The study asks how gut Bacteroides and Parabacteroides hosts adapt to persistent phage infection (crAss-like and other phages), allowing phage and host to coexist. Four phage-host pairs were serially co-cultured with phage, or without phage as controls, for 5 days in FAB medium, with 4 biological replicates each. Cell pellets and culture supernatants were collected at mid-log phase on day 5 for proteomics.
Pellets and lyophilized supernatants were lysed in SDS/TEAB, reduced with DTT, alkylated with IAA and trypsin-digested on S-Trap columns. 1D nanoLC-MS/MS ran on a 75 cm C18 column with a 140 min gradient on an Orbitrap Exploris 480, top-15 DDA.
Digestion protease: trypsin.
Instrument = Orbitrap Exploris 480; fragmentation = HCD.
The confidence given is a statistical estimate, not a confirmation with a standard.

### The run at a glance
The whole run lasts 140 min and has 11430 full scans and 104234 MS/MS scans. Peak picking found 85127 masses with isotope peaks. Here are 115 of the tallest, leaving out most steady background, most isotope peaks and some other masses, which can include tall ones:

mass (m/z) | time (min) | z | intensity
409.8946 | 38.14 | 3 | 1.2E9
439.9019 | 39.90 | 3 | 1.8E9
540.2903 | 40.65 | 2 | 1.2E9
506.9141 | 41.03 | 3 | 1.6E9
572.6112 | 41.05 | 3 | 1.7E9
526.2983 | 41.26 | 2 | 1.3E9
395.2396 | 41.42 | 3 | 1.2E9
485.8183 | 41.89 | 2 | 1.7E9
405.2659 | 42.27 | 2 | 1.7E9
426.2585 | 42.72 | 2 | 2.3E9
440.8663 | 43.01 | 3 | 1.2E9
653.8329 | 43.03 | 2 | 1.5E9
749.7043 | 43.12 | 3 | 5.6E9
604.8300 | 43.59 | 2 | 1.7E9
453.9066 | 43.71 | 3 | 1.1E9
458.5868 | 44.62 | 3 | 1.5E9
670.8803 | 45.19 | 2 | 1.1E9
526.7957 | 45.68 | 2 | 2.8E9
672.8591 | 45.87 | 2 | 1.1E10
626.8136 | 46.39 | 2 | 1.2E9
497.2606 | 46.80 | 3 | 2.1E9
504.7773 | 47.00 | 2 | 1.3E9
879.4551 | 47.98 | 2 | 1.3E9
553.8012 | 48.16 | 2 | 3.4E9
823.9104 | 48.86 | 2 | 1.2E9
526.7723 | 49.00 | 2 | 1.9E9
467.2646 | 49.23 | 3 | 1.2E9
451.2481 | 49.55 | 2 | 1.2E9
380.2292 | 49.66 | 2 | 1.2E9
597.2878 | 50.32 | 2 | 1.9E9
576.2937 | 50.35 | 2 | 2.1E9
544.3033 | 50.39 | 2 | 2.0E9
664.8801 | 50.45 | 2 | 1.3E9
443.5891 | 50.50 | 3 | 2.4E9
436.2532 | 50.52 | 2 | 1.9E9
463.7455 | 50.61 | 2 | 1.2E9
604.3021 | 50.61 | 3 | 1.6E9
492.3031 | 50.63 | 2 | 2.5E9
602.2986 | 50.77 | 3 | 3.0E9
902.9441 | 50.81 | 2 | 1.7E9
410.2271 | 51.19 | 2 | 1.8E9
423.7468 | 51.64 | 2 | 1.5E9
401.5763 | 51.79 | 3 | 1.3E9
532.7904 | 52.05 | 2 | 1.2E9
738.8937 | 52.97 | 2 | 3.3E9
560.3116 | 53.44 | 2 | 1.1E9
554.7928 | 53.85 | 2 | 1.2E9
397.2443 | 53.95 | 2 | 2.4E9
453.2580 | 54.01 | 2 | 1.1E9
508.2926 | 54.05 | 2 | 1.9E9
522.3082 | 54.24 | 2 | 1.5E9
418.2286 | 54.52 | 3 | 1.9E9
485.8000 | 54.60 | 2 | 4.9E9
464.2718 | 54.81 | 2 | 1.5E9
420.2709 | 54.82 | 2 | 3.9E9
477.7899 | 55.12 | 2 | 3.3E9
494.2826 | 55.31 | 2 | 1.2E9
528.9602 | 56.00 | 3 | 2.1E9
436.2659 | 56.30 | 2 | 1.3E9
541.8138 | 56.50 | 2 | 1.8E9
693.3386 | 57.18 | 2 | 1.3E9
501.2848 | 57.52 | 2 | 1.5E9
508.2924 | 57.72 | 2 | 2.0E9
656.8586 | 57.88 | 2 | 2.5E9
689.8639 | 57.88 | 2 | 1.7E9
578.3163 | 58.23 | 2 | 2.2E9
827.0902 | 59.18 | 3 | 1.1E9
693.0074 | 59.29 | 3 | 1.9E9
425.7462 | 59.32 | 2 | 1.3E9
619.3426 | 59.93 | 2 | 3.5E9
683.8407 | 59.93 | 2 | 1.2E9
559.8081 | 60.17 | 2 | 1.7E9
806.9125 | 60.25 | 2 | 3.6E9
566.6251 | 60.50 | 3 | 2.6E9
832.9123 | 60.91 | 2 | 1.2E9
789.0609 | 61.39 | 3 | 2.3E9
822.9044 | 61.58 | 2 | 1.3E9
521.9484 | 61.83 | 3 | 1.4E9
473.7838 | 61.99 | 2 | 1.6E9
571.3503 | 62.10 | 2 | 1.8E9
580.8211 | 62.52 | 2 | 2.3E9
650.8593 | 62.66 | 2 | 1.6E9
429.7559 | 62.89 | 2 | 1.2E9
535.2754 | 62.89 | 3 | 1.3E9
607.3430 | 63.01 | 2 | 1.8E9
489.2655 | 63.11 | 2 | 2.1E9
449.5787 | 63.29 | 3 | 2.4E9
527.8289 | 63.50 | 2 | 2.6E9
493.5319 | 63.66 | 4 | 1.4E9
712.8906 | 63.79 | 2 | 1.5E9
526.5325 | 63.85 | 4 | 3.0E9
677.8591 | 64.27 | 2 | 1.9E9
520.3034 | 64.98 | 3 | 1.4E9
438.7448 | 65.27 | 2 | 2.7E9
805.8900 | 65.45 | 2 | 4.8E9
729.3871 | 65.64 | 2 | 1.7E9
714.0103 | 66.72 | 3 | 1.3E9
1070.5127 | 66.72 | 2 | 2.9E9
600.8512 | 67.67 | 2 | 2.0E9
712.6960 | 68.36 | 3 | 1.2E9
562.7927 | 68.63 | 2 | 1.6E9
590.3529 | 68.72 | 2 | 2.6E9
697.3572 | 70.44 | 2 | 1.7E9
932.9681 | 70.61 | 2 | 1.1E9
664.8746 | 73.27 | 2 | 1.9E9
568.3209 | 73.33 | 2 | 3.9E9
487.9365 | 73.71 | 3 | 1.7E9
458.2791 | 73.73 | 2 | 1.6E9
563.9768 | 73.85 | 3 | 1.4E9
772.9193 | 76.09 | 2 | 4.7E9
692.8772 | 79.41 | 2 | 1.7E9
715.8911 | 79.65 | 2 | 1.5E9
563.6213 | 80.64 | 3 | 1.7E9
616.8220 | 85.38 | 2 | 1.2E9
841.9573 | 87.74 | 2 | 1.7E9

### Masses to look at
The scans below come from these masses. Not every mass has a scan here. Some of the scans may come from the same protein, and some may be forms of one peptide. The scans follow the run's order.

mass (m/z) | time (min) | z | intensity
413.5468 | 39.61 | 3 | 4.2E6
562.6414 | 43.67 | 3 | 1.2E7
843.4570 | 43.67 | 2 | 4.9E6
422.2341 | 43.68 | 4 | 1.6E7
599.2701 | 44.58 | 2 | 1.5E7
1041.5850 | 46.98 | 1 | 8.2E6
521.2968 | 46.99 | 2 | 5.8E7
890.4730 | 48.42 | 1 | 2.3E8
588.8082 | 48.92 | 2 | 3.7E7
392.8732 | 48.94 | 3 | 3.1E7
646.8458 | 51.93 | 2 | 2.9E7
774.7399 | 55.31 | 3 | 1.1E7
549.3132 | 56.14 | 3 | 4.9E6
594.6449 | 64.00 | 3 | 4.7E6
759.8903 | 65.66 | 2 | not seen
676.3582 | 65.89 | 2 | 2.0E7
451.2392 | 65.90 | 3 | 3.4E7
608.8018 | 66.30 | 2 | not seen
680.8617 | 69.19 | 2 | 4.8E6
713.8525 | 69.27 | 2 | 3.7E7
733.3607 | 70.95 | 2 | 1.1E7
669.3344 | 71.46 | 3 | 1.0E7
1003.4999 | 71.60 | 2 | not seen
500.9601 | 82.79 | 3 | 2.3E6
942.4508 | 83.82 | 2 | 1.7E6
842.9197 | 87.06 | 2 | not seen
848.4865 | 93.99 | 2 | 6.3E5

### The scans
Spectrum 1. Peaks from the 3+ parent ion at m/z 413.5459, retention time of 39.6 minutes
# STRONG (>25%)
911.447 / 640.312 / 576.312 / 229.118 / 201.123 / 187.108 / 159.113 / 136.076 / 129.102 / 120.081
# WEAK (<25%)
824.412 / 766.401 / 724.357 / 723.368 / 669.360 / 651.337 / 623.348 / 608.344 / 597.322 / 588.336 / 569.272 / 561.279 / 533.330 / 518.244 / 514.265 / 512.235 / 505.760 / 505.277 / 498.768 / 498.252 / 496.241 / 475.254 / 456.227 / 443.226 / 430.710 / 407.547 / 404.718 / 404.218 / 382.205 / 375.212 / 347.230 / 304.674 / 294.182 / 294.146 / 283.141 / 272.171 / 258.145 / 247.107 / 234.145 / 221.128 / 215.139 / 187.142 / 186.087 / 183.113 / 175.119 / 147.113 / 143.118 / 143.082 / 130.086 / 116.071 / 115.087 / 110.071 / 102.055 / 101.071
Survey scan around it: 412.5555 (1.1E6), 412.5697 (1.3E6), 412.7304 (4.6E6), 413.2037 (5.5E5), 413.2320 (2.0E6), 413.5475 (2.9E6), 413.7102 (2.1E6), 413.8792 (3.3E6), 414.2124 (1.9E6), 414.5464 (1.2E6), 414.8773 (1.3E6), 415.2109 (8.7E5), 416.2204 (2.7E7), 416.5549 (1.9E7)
Leading candidate: VEVSTDGKEFK
Match probability: 0.99
Assignments: 147.113 is y1, 294.182 is y2, 608.344 is y5, 304.674 is y5²⁺, 723.368 is y6, 824.412 is y7, 911.447 is y8, 456.227 is y8²⁺, 505.760 is y9²⁺, 229.118 is b2, 129.102 is y1-H2O, 130.086 is y1-NH3, 561.279 is y10-H2O²⁺, 498.252 is b5-H2O, 201.123 is a2, 407.547 is prec-H2O³⁺, 102.055 is immonium E, 120.081 is immonium F

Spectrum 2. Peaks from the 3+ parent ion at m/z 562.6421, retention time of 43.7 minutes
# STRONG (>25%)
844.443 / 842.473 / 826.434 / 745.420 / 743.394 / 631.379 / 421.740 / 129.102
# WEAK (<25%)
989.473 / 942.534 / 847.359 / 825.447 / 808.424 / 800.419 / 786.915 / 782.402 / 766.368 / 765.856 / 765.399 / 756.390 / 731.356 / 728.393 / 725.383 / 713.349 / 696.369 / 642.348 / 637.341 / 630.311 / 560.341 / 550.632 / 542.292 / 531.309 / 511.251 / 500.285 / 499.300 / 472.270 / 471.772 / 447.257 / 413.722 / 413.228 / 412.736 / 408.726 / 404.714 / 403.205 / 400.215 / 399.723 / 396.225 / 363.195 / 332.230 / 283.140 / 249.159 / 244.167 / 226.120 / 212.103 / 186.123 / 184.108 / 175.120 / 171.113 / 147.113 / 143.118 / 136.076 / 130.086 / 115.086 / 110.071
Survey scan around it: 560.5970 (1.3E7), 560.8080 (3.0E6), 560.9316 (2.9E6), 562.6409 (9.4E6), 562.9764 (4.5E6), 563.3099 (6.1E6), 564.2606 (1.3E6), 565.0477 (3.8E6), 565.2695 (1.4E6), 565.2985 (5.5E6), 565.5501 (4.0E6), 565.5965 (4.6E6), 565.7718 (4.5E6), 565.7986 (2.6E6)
Leading candidate: LGLKDDTTPNAIDGKK
Match probability: 0.99
Assignments: 147.113 is y1, 332.230 is y3, 447.257 is y4, 560.341 is y5, 631.379 is y6, 745.420 is y7, 842.473 is y8, 421.740 is y8²⁺, 786.915 is y15²⁺, 171.113 is b2, 642.348 is b6, 743.394 is b7, 844.443 is b8, 129.102 is y1-H2O, 130.086 is y1-NH3, 728.393 is y7-NH3, 825.447 is y8-NH3, 412.736 is y8-H2O²⁺, 413.228 is y8-NH3²⁺, 725.383 is b7-H2O, 363.195 is b7-H2O²⁺, 826.434 is b8-H2O, 413.722 is b8-H2O²⁺, 143.118 is a2, 184.108 is internal PN-CO, 186.123 is internal GK, 212.103 is internal PN, 283.140 is internal PNA, 396.225 is internal PNAI, 511.251 is internal PNAID

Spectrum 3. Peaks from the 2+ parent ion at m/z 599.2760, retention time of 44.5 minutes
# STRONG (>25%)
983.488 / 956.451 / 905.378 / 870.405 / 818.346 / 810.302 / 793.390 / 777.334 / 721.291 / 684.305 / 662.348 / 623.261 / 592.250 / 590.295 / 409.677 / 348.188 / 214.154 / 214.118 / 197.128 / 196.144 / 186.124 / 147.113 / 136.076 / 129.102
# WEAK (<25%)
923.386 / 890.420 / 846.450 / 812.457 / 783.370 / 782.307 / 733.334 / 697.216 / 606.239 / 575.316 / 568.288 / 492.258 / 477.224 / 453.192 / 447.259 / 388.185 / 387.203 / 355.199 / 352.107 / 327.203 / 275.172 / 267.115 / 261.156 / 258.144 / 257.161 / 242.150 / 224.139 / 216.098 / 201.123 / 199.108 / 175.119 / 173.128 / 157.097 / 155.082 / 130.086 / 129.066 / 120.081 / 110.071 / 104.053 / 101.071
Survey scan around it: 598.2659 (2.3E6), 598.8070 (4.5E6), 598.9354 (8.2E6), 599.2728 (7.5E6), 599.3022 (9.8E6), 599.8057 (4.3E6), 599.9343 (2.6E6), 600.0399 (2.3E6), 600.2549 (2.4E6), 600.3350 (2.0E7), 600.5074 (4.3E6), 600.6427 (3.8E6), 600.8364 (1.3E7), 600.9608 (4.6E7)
Leading candidate: C(pyrocam)AHC(cam)QGLIQK
Match probability: 0.75
Assignments: 147.113 is y1, 275.172 is y2, 846.450 is y7, 492.258 is y8²⁺, 352.107 is b3, 697.216 is b6, 810.302 is b7, 923.386 is b8, 129.102 is y1-H2O, 130.086 is y1-NH3, 257.161 is y2-H2O, 258.144 is y2-NH3, 905.378 is b8-H2O, 453.192 is b8-H2O²⁺, 782.307 is a7, 101.071 is immonium Q, 110.071 is immonium H

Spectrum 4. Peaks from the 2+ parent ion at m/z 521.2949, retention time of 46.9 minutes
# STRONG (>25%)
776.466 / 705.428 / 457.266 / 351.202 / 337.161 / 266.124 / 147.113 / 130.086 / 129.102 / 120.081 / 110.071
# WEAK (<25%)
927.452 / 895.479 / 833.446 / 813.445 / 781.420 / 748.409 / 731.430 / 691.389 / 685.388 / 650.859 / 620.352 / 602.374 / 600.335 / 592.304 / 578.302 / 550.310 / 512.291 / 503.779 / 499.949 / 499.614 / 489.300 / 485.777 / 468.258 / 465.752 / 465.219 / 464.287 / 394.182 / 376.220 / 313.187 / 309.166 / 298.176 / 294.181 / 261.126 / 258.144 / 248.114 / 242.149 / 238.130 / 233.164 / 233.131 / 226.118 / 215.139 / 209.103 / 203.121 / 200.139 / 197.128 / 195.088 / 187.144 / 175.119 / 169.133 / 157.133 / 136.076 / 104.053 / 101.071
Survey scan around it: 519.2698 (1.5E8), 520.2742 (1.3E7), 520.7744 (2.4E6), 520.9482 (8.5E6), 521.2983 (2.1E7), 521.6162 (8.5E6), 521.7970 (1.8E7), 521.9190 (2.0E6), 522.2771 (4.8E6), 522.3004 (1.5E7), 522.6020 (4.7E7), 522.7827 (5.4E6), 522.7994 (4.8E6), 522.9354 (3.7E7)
Leading candidate: AGHAGAIIGFK
Match probability: 0.99
Assignments: 147.113 is y1, 294.181 is y2, 351.202 is y3, 464.287 is y4, 705.428 is y7, 776.466 is y8, 457.266 is y9²⁺, 485.777 is y10²⁺, 266.124 is b3, 337.161 is b4, 394.182 is b5, 465.219 is b6, 578.302 is b7, 691.389 is b8, 748.409 is b9, 895.479 is b10, 129.102 is y1-H2O, 130.086 is y1-NH3, 248.114 is b3-H2O, 101.071 is a2, 238.130 is a3, 309.166 is a4, 550.310 is a7, 512.291 is prec-H2O²⁺, 195.088 is internal GH, 209.103 is internal HA, 242.149 is internal GAI, 313.187 is internal AGAI, 110.071 is immonium H, 120.081 is immonium F

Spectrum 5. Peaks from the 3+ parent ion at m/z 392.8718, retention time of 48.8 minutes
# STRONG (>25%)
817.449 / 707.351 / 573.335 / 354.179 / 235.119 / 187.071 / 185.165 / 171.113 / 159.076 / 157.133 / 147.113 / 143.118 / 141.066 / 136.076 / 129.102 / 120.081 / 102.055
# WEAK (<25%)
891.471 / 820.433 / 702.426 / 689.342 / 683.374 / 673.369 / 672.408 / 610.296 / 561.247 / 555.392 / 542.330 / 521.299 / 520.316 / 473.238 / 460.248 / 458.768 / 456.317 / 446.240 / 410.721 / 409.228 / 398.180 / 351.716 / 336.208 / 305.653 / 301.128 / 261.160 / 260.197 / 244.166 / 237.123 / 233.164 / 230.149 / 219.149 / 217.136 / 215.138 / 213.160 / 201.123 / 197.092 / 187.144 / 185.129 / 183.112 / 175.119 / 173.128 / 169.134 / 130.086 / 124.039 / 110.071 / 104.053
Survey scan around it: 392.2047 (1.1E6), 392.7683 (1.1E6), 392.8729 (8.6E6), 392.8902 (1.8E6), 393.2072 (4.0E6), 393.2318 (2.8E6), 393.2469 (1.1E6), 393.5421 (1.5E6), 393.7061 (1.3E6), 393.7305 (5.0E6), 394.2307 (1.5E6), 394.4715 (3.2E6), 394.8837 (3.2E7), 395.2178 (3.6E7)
Leading candidate: GEVALPHYYK
Match probability: 0.99
Assignments: 147.113 is y1, 473.238 is y3, 237.123 is y3²⁺, 610.296 is y4, 305.653 is y4²⁺, 707.351 is y5, 354.179 is y5²⁺, 820.433 is y6, 410.721 is y6²⁺, 891.471 is y7, 446.240 is y7²⁺, 187.071 is b2, 129.102 is y1-H2O, 130.086 is y1-NH3, 159.076 is a2, 398.180 is internal PHY, 561.247 is internal PHYY, 102.055 is immonium E, 110.071 is immonium H, 136.076 is immonium Y

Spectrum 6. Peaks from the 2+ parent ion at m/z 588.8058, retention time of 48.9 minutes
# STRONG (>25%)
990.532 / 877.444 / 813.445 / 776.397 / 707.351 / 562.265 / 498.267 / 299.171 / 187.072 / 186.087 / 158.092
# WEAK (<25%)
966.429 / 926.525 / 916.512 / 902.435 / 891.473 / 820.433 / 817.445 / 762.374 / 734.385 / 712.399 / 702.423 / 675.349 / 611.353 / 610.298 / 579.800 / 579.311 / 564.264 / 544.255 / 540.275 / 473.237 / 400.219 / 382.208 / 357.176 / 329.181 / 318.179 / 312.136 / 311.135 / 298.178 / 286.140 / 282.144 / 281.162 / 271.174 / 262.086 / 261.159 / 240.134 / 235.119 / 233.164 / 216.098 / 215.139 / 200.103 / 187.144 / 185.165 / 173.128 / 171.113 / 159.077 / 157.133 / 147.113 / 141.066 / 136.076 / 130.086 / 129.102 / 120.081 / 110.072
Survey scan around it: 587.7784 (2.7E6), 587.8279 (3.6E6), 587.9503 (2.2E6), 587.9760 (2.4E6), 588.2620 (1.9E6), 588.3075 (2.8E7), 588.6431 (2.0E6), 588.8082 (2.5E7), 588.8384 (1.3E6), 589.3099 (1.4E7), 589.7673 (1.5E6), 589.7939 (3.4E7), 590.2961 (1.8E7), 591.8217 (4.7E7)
Same neutral mass as scan 5, at another charge and at about the same time. Shared peaks include scan 5's b2, y1, y3, y4, y5, y6 and y7.
Leading candidate: GEVALPHYYK
Match probability: 0.99
Assignments: 147.113 is y1, 473.237 is y3, 610.298 is y4, 707.351 is y5, 820.433 is y6, 891.473 is y7, 990.532 is y8, 187.072 is b2, 286.140 is b3, 357.176 is b4, 129.102 is y1-H2O, 130.086 is y1-NH3, 159.077 is a2, 329.181 is a4, 579.800 is prec-H2O²⁺, 110.072 is immonium H, 136.076 is immonium Y
Probable second peptide in the scan: NALTTLPM(ox)GGGK, charge 2, m/z 588.31; its peaks: 186.087 is b2, 299.171 is b3, 318.179 is y4, 400.219 is b4, 562.265 is y6, 675.349 is y7, 776.397 is y8, 877.444 is y9

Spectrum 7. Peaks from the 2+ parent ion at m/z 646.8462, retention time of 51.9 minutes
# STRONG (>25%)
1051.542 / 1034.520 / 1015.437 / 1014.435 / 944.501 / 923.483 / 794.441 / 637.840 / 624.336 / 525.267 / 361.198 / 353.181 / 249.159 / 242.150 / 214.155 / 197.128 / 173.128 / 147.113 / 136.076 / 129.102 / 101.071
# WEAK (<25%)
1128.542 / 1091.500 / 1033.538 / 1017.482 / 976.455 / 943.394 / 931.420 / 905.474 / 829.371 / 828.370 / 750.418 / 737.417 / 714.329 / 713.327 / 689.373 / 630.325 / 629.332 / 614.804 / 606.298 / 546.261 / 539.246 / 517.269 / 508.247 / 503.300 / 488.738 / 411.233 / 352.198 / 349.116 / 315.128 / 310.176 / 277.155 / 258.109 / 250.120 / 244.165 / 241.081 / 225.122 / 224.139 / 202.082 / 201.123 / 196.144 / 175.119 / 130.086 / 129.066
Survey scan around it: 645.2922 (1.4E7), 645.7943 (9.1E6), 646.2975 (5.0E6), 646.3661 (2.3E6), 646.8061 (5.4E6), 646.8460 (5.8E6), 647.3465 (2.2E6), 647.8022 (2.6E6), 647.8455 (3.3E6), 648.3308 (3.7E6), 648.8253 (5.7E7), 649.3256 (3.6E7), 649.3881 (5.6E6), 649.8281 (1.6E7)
Leading candidate: QIQEGLVNTYK
Match probability: 0.99
Assignments: 147.113 is y1, 310.176 is y2, 525.267 is y4, 624.336 is y5, 737.417 is y6, 794.441 is y7, 923.483 is y8, 1051.542 is y9, 242.150 is b2, 129.102 is y1-H2O, 130.086 is y1-NH3, 905.474 is y8-H2O, 1033.538 is y9-H2O, 1034.520 is y9-NH3, 517.269 is y9-H2O²⁺, 224.139 is b2-H2O, 225.122 is b2-NH3, 352.198 is b3-H2O, 353.181 is b3-NH3, 539.246 is b5-NH3, 750.418 is b7-H2O, 101.071 is a1, 214.155 is a2, 637.840 is prec-H2O²⁺, 258.109 is internal QE, 315.128 is internal QEG, 136.076 is immonium Y

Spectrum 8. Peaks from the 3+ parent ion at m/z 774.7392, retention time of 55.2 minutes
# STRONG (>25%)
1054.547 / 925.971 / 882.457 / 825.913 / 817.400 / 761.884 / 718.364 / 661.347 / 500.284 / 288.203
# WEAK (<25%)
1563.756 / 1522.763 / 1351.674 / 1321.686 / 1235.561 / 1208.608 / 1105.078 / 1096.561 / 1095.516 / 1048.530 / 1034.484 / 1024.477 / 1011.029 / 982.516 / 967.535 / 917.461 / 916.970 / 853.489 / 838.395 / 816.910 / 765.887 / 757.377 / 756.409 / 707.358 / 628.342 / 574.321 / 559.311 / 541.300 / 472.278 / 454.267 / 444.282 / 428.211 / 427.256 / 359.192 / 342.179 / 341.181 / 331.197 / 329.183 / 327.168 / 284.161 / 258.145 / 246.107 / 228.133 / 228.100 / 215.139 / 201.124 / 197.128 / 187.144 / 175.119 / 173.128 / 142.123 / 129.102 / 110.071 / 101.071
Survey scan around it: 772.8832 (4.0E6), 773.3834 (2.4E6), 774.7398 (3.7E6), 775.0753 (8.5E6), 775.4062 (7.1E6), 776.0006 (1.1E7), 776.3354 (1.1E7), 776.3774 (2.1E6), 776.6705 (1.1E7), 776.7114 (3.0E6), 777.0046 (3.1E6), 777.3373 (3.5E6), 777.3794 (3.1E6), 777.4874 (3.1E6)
Leading candidate: LTSGISLQSNPQENPKQPDIR
Match probability: 0.99
Assignments: 175.119 is y1, 288.203 is y2, 500.284 is y4, 628.342 is y5, 853.489 is y7, 967.535 is y8, 1321.686 is y11, 661.347 is y11²⁺, 718.364 is y12²⁺, 1522.763 is y13, 761.884 is y13²⁺, 825.913 is y14²⁺, 882.457 is y15²⁺, 925.971 is y16²⁺, 982.516 is y17²⁺, 1011.029 is y18²⁺, 1054.547 is y19²⁺, 1105.078 is y20²⁺, 215.139 is b2, 359.192 is b4, 472.278 is b5, 559.311 is b6, 816.910 is y14-H2O²⁺, 817.400 is y14-NH3²⁺, 916.970 is y16-H2O²⁺, 917.461 is y16-NH3²⁺, 197.128 is b2-H2O, 284.161 is b3-H2O, 341.181 is b4-H2O, 454.267 is b5-H2O, 541.300 is b6-H2O, 187.144 is a2, 331.197 is a4, 444.282 is a5, 173.128 is internal IS-CO, 201.124 is internal IS, 228.100 is internal TSG-H2O, 246.107 is internal TSG, 258.145 is internal SGI, 329.183 is internal SLQ, 101.071 is immonium Q
Probable second peptide in the scan: INNLAWMSDETKK, charge 2, m/z 775.39; its peaks: 228.133 is b2, 342.179 is b3, 707.358 is y6, 838.395 is y7, 1024.477 is y8, 1095.516 is y9

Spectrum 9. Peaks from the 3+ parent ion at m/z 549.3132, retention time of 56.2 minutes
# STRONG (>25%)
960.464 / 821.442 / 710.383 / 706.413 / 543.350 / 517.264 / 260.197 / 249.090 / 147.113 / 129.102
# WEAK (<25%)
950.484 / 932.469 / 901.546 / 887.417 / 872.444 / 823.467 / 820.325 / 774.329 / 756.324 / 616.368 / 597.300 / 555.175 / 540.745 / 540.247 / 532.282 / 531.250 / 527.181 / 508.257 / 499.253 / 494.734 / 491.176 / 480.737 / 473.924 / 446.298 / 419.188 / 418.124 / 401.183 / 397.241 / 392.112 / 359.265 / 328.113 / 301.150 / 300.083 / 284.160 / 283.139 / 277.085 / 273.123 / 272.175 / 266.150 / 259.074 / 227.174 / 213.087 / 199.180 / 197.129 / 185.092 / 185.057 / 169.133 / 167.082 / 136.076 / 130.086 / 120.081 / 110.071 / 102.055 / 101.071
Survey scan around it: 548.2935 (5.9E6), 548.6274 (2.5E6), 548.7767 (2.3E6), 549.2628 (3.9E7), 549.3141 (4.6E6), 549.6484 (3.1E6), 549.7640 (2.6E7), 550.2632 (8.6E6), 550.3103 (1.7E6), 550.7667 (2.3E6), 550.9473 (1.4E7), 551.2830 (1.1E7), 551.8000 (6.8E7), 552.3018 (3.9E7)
Leading candidate: IIPEQNKIIGYTTR
Match probability: 0.90
Assignments: 597.300 is y5, 710.383 is y6, 473.924 is y12³⁺, 227.174 is b2, 823.467 is b7, 199.180 is a2, 101.071 is immonium Q, 102.055 is immonium E, 136.076 is immonium Y
Probable second peptide in the scan: M(ox)EDYPSVLK, charge 2, m/z 549.26; its peaks: 147.113 is y1, 260.197 is y2, 277.085 is b2, 359.265 is y3, 392.112 is b3, 446.298 is y4, 543.350 is y5, 555.175 is b4, 706.413 is y6, 821.442 is y7, 950.484 is y8

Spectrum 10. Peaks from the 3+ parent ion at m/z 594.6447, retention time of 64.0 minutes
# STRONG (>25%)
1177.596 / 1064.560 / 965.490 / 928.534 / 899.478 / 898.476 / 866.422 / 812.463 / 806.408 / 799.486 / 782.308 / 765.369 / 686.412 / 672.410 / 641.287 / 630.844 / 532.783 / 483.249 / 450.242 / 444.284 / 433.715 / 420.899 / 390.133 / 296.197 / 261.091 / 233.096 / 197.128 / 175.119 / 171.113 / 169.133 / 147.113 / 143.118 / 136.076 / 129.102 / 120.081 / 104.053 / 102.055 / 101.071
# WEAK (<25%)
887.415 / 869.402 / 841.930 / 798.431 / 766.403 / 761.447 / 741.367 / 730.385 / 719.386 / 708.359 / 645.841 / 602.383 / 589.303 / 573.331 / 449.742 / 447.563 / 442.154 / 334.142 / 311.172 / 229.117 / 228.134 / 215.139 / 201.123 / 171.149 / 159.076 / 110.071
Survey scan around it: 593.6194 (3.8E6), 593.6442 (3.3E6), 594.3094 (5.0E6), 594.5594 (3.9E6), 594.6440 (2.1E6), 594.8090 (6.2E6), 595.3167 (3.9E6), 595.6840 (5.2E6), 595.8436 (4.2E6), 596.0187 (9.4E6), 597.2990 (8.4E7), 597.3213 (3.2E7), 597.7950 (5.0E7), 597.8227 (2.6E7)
Leading candidate: VASSFIGFEQADRNLK
Match probability: 0.90
Assignments: 147.113 is y1, 1177.596 is y10, 589.303 is y10²⁺, 645.841 is y11²⁺, 719.386 is y12²⁺, 806.408 is y14²⁺, 841.930 is y15²⁺, 171.113 is b2, 129.102 is y1-H2O, 143.118 is a2, 101.071 is immonium Q, 102.055 is immonium E, 120.081 is immonium F
Probable second peptide in the scan: QSQDLSVELNPVVVTGTGTHHR, charge 4, m/z 594.31; its peaks: 175.119 is y1, 866.422 is y8, 887.415 is b8, 965.490 is y9, 1064.560 is y10

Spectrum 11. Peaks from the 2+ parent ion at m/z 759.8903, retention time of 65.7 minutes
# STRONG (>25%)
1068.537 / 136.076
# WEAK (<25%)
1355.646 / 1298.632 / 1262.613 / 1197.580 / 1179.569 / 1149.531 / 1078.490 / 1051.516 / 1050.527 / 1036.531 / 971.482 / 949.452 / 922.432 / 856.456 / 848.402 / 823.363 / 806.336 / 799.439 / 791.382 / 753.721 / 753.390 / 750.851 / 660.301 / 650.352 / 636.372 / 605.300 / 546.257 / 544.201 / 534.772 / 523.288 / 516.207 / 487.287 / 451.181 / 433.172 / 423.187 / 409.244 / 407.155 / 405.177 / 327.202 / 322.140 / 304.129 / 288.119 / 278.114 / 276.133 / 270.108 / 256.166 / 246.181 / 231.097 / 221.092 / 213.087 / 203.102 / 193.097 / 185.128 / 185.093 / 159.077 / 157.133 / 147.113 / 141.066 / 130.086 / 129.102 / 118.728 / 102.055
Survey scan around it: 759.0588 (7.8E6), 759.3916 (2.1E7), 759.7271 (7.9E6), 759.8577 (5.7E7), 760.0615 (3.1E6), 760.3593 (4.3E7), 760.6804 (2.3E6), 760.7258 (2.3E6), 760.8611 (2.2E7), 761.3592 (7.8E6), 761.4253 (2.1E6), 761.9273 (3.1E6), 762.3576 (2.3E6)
Leading candidate: AIALAETGWTQNSR selected as M+1
Match probability: 0.90
Assignments: 605.300 is y5, 791.382 is y6, 848.402 is y7, 949.452 is y8, 1078.490 is y9, 1149.531 is y10, 1262.613 is y11, 185.128 is b2, 256.166 is b3, 157.133 is a2, 102.055 is immonium E

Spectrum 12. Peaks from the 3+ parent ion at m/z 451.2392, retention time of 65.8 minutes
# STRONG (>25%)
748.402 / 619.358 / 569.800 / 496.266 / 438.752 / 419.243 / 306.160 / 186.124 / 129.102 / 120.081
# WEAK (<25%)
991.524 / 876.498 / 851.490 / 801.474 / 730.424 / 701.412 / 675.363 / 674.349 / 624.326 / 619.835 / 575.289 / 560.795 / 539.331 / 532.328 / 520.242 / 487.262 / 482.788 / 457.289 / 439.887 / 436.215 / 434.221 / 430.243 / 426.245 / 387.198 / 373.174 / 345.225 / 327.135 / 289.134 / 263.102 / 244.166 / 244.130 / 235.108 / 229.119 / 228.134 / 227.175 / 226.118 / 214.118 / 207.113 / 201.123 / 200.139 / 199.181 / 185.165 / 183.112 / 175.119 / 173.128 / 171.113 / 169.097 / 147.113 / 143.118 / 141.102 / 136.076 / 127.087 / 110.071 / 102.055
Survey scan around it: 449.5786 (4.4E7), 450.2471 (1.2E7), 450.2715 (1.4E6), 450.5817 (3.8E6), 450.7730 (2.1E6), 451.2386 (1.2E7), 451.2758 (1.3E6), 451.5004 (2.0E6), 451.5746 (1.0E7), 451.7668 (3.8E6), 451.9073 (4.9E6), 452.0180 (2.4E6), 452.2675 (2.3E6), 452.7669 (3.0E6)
Leading candidate: NVFDKESLLMR
Match probability: 0.99
Assignments: 175.119 is y1, 306.160 is y2, 419.243 is y3, 532.328 is y4, 619.358 is y5, 748.402 is y6, 876.498 is y7, 438.752 is y7²⁺, 991.524 is y8, 496.266 is y8²⁺, 569.800 is y9²⁺, 214.118 is b2, 289.134 is y2-NH3, 430.243 is y7-NH3²⁺, 487.262 is y8-H2O²⁺, 560.795 is y9-H2O²⁺, 186.124 is a2, 173.128 is internal SL-CO, 183.112 is internal SL-H2O, 199.181 is internal LL-CO, 201.123 is internal SL, 227.175 is internal LL, 235.108 is internal FD-CO, 244.130 is internal DK, 263.102 is internal FD, 373.174 is internal DKE, 520.242 is internal FDKE, 102.055 is immonium E, 120.081 is immonium F

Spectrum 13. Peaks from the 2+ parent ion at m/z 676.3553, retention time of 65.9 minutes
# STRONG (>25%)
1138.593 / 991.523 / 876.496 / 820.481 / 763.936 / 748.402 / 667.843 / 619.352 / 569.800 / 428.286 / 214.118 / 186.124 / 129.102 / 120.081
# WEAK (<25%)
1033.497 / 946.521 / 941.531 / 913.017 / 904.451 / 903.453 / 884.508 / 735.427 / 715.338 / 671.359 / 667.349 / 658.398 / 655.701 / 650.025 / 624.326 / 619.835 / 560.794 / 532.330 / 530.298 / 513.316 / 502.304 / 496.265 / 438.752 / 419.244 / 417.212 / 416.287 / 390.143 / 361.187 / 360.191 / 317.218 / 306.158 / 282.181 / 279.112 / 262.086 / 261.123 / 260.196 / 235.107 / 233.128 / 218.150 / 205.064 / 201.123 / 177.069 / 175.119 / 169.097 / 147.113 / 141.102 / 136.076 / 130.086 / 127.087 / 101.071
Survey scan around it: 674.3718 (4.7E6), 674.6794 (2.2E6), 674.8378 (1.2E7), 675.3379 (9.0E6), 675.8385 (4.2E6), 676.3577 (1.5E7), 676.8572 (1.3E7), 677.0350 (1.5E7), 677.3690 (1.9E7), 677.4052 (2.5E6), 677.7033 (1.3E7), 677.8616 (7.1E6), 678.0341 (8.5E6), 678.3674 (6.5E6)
The same neutral mass as scan 12, in a different charge state and at about the same time. Shared peaks include that scan's y3, y4, y6, y7, y7²⁺, y8, y8²⁺ and y9²⁺.
Leading candidate: NVFDKESLLMR
Match probability: 0.99
Assignments: 175.119 is y1, 306.158 is y2, 419.244 is y3, 532.330 is y4, 748.402 is y6, 876.496 is y7, 438.752 is y7²⁺, 991.523 is y8, 496.265 is y8²⁺, 1138.593 is y9, 569.800 is y9²⁺, 214.118 is b2, 361.187 is b3, 560.794 is y9-H2O²⁺, 715.338 is b6-H2O, 186.124 is a2, 667.349 is prec-H2O²⁺, 667.843 is prec-NH3²⁺, 201.123 is internal SL, 120.081 is immonium F

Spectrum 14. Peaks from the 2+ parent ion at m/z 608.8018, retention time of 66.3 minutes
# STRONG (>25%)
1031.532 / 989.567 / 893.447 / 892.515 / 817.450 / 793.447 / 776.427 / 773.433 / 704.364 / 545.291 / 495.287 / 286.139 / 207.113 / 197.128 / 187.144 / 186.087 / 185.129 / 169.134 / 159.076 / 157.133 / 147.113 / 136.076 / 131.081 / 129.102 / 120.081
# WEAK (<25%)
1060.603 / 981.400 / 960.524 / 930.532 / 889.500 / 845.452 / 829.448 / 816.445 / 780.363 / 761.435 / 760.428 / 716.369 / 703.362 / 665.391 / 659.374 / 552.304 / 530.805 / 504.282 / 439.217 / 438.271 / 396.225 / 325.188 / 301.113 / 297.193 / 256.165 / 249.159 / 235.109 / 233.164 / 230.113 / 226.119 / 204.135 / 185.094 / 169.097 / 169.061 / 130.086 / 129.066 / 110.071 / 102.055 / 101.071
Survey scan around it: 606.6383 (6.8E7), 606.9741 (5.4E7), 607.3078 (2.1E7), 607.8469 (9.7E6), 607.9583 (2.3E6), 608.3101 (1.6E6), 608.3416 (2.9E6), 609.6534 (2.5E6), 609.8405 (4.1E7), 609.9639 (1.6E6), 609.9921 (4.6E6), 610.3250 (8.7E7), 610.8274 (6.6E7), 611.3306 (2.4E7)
Leading candidate: GQDAWNEVLGK
Match probability: 0.90
Assignments: 147.113 is y1, 204.135 is y2, 659.374 is y6, 845.452 is y7, 186.087 is b2, 301.113 is b3, 129.102 is y1-H2O, 130.086 is y1-NH3, 169.061 is b2-NH3, 101.071 is immonium Q, 102.055 is immonium E

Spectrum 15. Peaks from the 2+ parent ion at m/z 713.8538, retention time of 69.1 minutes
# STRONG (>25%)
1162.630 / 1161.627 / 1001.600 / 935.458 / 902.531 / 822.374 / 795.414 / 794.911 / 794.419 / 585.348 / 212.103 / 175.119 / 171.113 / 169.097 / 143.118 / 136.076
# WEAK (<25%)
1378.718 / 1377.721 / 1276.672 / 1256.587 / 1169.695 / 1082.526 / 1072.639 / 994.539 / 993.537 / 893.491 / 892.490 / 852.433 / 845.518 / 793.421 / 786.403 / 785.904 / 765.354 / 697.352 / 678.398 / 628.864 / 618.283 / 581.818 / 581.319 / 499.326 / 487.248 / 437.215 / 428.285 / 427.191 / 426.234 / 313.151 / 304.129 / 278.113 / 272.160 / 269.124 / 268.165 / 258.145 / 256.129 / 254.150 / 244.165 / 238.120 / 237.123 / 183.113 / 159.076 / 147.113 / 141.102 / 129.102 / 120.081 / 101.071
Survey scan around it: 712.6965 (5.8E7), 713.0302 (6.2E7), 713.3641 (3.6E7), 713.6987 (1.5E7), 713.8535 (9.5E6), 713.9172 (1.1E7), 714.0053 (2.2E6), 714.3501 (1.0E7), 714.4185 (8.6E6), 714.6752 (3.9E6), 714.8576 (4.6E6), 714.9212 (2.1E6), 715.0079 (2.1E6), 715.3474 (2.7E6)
Leading candidate: VASSFIGFEQADR
Match probability: 0.99
Assignments: 175.119 is y1, 618.283 is y5, 765.354 is y6, 822.374 is y7, 935.458 is y8, 1082.526 is y9, 1256.587 is y11, 171.113 is b2, 258.145 is b3, 143.118 is a2, 101.071 is immonium Q, 120.081 is immonium F
Probable second peptide in the scan: IGTYNPNTNPATVDLKFDR, charge 3, m/z 712.70; its peaks: 272.160 is b3, 437.215 is y3, 678.398 is y5, 793.421 is y6, 892.490 is y7, 993.537 is y8, 1161.627 is y10

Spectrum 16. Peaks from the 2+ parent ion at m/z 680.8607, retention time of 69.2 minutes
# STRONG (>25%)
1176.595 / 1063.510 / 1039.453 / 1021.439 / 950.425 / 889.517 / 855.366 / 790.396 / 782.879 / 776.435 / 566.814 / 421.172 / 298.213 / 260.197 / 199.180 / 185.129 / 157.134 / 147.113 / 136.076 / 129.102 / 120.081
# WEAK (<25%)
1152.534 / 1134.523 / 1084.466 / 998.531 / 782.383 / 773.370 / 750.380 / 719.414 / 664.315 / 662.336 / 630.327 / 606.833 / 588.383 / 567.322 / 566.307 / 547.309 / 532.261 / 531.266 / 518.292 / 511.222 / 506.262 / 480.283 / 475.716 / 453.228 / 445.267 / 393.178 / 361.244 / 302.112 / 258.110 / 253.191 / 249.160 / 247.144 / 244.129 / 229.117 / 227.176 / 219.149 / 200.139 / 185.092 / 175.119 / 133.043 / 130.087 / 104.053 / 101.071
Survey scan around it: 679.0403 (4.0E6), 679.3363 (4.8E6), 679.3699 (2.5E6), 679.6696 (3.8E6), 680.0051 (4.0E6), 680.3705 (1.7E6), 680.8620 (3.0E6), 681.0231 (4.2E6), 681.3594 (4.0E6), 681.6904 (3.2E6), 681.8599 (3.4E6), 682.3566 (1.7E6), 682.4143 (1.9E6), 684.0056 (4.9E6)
Leading candidate: ALLLC(cam)QDADTLK
Match probability: 0.99
Assignments: 147.113 is y1, 260.197 is y2, 361.244 is y3, 547.309 is y5, 662.336 is y6, 790.396 is y7, 950.425 is y8, 475.716 is y8²⁺, 1063.510 is y9, 532.261 is y9²⁺, 1176.595 is y10, 185.129 is b2, 298.213 is b3, 129.102 is y1-H2O, 130.087 is y1-NH3, 773.370 is y7-NH3, 157.134 is a2, 101.071 is immonium Q, 133.043 is immonium C(cam)
Probable second peptide in the scan: VVEHEC(cam)TPSILGMVDKVK, charge 3, m/z 681.02; its peaks: 719.414 is y6, 776.435 is y7, 855.366 is b7, 889.517 is y8, 1039.453 is b9, 1152.534 is b10

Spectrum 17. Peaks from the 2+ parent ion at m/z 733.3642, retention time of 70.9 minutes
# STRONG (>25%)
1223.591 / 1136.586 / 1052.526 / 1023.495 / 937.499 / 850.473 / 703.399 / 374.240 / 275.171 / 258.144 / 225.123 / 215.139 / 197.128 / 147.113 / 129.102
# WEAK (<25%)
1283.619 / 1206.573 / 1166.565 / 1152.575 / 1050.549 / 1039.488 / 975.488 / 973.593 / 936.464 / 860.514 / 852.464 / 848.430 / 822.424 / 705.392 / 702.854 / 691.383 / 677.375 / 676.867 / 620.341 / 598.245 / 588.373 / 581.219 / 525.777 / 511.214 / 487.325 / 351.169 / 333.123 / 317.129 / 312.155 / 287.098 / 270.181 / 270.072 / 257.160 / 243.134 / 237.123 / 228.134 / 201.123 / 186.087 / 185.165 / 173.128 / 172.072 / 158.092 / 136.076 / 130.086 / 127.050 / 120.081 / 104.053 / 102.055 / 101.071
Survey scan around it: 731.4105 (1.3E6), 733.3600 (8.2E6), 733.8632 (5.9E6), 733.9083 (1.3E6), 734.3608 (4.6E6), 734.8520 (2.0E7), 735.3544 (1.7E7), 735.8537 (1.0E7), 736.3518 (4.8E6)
Leading candidate: ELGNDSFDTLVQK
Match probability: 0.99
Assignments: 147.113 is y1, 275.171 is y2, 374.240 is y3, 487.325 is y4, 588.373 is y5, 703.399 is y6, 850.473 is y7, 937.499 is y8, 1052.526 is y9, 1166.565 is y10, 1223.591 is y11, 243.134 is b2, 129.102 is y1-H2O, 130.086 is y1-NH3, 257.160 is y2-H2O, 258.144 is y2-NH3, 1206.573 is y11-NH3, 225.123 is b2-H2O, 511.214 is b5-H2O, 598.245 is b6-H2O, 102.055 is a1, 215.139 is a2, 172.072 is internal GN, 228.134 is internal VQ, 287.098 is internal GND, 101.071 is immonium Q, 120.081 is immonium F

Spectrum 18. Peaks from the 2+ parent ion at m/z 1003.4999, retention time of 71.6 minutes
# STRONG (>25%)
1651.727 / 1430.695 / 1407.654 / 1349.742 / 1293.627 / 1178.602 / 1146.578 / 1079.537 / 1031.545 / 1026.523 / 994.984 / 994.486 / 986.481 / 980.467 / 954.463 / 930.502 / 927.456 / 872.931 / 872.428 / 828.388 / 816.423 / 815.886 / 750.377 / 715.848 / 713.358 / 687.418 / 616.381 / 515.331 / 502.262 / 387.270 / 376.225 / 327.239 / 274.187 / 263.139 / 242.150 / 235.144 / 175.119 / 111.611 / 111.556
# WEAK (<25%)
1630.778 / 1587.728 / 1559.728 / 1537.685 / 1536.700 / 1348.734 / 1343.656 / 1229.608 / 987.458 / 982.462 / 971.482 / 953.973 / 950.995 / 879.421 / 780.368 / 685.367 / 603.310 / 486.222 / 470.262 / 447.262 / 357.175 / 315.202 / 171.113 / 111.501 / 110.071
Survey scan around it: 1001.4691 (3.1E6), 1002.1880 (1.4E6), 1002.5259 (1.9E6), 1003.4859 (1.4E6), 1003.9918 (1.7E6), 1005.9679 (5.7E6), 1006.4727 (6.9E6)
Leading candidate: VYLAEHDVVTEFTPTER
Match probability: 0.99
Assignments: 175.119 is y1, 502.262 is y4, 603.310 is y5, 750.377 is y6, 879.421 is y7, 980.467 is y8, 1079.537 is y9, 1178.602 is y10, 1293.627 is y11, 1430.695 is y12, 715.848 is y12²⁺, 1559.728 is y13, 780.368 is y13²⁺, 1630.778 is y14, 815.886 is y14²⁺, 872.428 is y15²⁺, 953.973 is y16²⁺, 263.139 is b2, 376.225 is b3, 447.262 is b4, 713.358 is b6, 828.388 is b7, 927.456 is b8, 1026.523 is b9, 235.144 is a2, 685.367 is a6, 994.486 is prec-H2O²⁺, 994.984 is prec-NH3²⁺, 110.071 is immonium H, 872.931 is y15²⁺ isotope

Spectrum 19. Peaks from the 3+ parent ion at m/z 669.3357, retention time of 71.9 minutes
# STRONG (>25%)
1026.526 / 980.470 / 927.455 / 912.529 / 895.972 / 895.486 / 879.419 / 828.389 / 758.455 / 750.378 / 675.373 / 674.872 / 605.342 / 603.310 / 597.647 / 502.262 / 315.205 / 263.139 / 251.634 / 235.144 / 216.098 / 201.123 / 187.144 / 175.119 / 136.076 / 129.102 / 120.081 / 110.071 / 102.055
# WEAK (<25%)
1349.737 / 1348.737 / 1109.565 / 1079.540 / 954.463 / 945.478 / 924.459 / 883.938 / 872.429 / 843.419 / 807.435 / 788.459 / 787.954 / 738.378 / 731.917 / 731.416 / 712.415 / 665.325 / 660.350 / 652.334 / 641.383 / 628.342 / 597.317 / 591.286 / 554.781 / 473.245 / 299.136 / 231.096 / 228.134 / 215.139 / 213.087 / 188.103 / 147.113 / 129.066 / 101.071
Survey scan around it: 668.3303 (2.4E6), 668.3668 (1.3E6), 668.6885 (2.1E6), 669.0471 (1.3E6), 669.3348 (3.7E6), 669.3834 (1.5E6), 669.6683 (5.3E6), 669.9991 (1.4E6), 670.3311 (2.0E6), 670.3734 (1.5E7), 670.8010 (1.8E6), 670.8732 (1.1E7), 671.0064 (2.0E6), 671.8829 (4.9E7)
The same neutral mass as scan 18, at another charge and at about the same time. Recurring here: that scan's y1, y4, y5, y6, y7, y8, y9 and y15²⁺.
Leading candidate: VYLAEHDVVTEFTPTER
Match probability: 0.99
Assignments: 175.119 is y1, 502.262 is y4, 251.634 is y4²⁺, 603.310 is y5, 750.378 is y6, 879.419 is y7, 980.470 is y8, 1079.540 is y9, 872.429 is y15²⁺, 263.139 is b2, 828.389 is b7, 927.455 is b8, 1026.526 is b9, 1109.565 is b10-H2O, 235.144 is a2, 201.123 is internal VT, 213.087 is internal TE-H2O, 231.096 is internal TE, 102.055 is immonium E, 110.071 is immonium H, 120.081 is immonium F, 136.076 is immonium Y

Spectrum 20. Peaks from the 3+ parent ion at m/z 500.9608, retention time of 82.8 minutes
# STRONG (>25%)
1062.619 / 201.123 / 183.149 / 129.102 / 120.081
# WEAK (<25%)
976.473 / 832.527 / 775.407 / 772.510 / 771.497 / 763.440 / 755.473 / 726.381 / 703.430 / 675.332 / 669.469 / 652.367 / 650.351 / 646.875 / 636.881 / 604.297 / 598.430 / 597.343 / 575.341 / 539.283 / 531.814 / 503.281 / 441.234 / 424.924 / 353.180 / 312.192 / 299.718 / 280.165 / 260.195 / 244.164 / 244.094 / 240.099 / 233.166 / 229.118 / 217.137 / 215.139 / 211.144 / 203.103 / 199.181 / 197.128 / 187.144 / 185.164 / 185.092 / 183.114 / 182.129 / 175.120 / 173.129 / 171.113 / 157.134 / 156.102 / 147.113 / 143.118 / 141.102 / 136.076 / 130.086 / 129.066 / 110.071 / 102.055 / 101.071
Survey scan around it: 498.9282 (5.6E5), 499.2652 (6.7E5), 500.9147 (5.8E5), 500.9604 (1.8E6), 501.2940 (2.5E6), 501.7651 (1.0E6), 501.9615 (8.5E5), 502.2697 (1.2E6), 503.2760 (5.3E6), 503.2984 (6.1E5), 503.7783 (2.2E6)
Leading candidate: DIPITEYAPLKIK
Match probability: 0.99
Assignments: 147.113 is y1, 260.195 is y2, 598.430 is y5, 299.718 is y5²⁺, 669.469 is y6, 832.527 is y7, 1062.619 is y9, 531.814 is y9²⁺, 636.881 is y11²⁺, 424.924 is y11³⁺, 229.118 is b2, 129.102 is y1-H2O, 130.086 is y1-NH3, 201.123 is a2, 312.192 is internal PIT, 441.234 is internal PITE, 604.297 is internal PITEY, 675.332 is internal PITEYA, 102.055 is immonium E, 136.076 is immonium Y

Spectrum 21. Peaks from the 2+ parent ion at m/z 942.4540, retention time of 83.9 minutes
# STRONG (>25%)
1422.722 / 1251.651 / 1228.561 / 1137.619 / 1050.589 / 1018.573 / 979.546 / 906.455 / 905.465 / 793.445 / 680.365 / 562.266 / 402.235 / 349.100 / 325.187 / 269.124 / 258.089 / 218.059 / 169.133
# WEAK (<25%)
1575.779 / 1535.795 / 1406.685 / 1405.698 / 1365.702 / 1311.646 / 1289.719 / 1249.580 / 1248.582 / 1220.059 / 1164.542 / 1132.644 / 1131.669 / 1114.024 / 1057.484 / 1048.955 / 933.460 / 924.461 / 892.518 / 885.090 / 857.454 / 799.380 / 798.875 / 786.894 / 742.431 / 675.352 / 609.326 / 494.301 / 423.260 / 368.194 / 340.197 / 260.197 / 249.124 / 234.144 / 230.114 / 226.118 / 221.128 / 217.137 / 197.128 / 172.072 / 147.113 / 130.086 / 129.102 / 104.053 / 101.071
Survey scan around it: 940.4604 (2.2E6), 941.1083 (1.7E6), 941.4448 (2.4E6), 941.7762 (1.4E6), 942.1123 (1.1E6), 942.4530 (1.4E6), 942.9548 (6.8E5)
Leading candidate: GC(cam)MIGNNSASVLADAYLK
Match probability: 0.99
Assignments: 147.113 is y1, 260.197 is y2, 423.260 is y3, 494.301 is y4, 609.326 is y5, 680.365 is y6, 793.445 is y7, 892.518 is y8, 979.546 is y9, 1050.589 is y10, 1137.619 is y11, 1251.651 is y12, 1365.702 is y13, 1422.722 is y14, 1535.795 is y15, 218.059 is b2, 349.100 is b3, 129.102 is y1-H2O, 130.086 is y1-NH3, 1405.698 is y14-NH3, 172.072 is internal GN, 104.053 is immonium M

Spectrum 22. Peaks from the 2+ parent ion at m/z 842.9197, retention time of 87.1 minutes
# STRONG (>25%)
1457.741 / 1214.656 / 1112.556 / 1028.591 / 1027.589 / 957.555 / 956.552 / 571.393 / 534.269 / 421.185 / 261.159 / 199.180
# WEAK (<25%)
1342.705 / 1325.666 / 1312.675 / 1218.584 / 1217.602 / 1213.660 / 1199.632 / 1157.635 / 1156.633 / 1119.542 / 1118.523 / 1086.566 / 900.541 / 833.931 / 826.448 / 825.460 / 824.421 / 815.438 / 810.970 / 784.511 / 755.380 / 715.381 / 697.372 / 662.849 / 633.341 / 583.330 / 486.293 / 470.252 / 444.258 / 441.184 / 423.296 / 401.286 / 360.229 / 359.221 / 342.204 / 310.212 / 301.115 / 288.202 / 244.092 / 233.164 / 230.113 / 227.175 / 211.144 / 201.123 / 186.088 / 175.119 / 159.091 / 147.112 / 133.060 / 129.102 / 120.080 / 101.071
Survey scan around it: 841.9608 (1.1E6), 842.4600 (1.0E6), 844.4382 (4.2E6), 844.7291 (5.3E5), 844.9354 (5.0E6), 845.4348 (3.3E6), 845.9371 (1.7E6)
Leading candidate: ANWSLPAVEIEDSPR selected as M+1
Match probability: 0.35
Assignments: 175.119 is y1, 1112.556 is y10, 1312.675 is y12, 186.088 is b2, 441.184 is b4-H2O, 159.091 is immonium W

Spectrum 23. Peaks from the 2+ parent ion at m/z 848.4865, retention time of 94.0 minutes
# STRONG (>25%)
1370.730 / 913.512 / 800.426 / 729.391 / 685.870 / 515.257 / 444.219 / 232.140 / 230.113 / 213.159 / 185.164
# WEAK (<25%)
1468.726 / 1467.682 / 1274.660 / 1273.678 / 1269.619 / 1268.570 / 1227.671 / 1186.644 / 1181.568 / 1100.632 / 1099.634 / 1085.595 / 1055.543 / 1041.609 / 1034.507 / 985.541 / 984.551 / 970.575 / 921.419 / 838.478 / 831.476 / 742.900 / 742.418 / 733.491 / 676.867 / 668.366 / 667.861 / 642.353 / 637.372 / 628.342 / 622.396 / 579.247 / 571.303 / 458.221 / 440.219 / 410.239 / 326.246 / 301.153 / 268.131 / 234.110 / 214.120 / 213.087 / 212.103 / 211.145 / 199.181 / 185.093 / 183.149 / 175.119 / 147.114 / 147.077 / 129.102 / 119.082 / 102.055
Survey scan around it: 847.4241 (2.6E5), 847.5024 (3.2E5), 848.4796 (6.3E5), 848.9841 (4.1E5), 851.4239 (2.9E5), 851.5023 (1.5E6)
Leading candidate: VLLPSTTALATLAPDGR
Match probability: 0.99
Assignments: 175.119 is y1, 232.140 is y2, 444.219 is y4, 515.257 is y5, 628.342 is y6, 729.391 is y7, 800.426 is y8, 913.512 is y9, 984.551 is y10, 1085.595 is y11, 1186.644 is y12, 1273.678 is y13, 1370.730 is y14, 685.870 is y14²⁺, 742.418 is y15²⁺, 213.159 is b2, 326.246 is b3, 676.867 is y14-H2O²⁺, 185.164 is a2, 183.149 is internal LP-CO, 185.093 is internal PS, 211.145 is internal LP, 213.087 is internal PD

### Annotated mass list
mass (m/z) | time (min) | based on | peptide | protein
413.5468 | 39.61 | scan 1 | VEVSTDGKEFK | beta-N-acetylhexosaminidase (A0A415N314)
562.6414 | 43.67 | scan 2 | LGLKDDTTPNAIDGKK | beta-N-acetylhexosaminidase (A0A415N314)
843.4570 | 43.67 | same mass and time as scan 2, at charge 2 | LGLKDDTTPNAIDGKK | beta-N-acetylhexosaminidase (A0A415N314)
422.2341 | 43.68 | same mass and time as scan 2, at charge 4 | LGLKDDTTPNAIDGKK | beta-N-acetylhexosaminidase (A0A415N314)
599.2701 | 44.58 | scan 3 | C(pyrocam)AHC(cam)QGLIQK (uncertain) | beta-N-acetylhexosaminidase (A0A415N314), if the peptide is right
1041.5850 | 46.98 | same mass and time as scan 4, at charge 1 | AGHAGAIIGFK | Glycoside hydrolase family 92 protein (A0AB37M7C1)
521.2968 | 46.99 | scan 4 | AGHAGAIIGFK | Glycoside hydrolase family 92 protein (A0AB37M7C1)
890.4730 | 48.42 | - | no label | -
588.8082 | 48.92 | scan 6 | GEVALPHYYK | Glycoside hydrolase family 92 protein (A0AB37M7C1)
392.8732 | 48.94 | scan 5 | GEVALPHYYK | Glycoside hydrolase family 92 protein (A0AB37M7C1)
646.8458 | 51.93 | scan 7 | QIQEGLVNTYK | Glycoside hydrolase family 92 protein (A0AB37M7C1)
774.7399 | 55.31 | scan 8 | LTSGISLQSNPQENPKQPDIR | beta-N-acetylhexosaminidase (A0A415N314)
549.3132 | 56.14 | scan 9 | IIPEQNKIIGYTTR | Glycoside hydrolase family 92 protein (A0AB37M7C1)
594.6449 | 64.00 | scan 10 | VASSFIGFEQADRNLK | Glycoside hydrolase family 92 protein (A0AB37M7C1)
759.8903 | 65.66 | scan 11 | AIALAETGWTQNSR selected as M+1 | beta-N-acetylhexosaminidase (A0A415N314)
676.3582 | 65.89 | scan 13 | NVFDKESLLMR | Glycoside hydrolase family 92 protein (A0AB37M7C1)
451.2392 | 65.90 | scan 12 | NVFDKESLLMR | Glycoside hydrolase family 92 protein (A0AB37M7C1)
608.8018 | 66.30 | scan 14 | GQDAWNEVLGK | Glycoside hydrolase family 92 protein (A0AB37M7C1)
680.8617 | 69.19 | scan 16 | ALLLC(cam)QDADTLK | Iron-only hydrogenase maturation rSAM protein HydE (A0A139LR64)
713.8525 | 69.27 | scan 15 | VASSFIGFEQADR | Glycoside hydrolase family 92 protein (A0AB37M7C1)
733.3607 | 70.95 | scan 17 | ELGNDSFDTLVQK | Glycoside hydrolase family 92 protein (A0AB37M7C1)
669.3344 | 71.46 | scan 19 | VYLAEHDVVTEFTPTER | Glycoside hydrolase family 92 protein (A0AB37M7C1)
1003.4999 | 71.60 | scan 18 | VYLAEHDVVTEFTPTER | Glycoside hydrolase family 92 protein (A0AB37M7C1)
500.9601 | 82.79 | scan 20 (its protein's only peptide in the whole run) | DIPITEYAPLKIK | ruvC (rests on one peptide)
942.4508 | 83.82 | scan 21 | GC(cam)MIGNNSASVLADAYLK | Glycoside hydrolase family 92 protein (A0AB37M7C1)
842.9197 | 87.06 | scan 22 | ANWSLPAVEIEDSPR selected as M+1 (only a guess) | beta-N-acetylhexosaminidase (A0A415N314), if the peptide is right
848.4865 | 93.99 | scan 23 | VLLPSTTALATLAPDGR | Iron-only hydrogenase maturation rSAM protein HydE (A0A139LR64)

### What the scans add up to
- Scans 1, 2, 8 and 11: 4 peptides of beta-N-acetylhexosaminidase (DWZ32_06620, A0A415N314, Bacteroides intestinalis). These scans cover residues 77-97, 364-379, 518-531 and 734-744 of its 814 residues. Scans 3 and 22 may belong here too.
- Scans 4, 5, 6, 7, 9, 10, 12, 13, 14, 15, 17, 18, 19 and 21: 11 peptides of Glycoside hydrolase family 92 protein (DWZ32_19150, A0AB37M7C1, Bacteroides intestinalis). These scans cover residues 119-145, 174-187, 228-238, 249-288, 367-377, 392-409 and 500-510 of its 759 residues.
- Scans 16 and 23: 2 peptides of Iron-only hydrogenase maturation rSAM protein HydE (HMPREF2531_01042, A0A139LR64, Bacteroides intestinalis). These scans cover residues 31-42 and 275-291 of its 353 residues.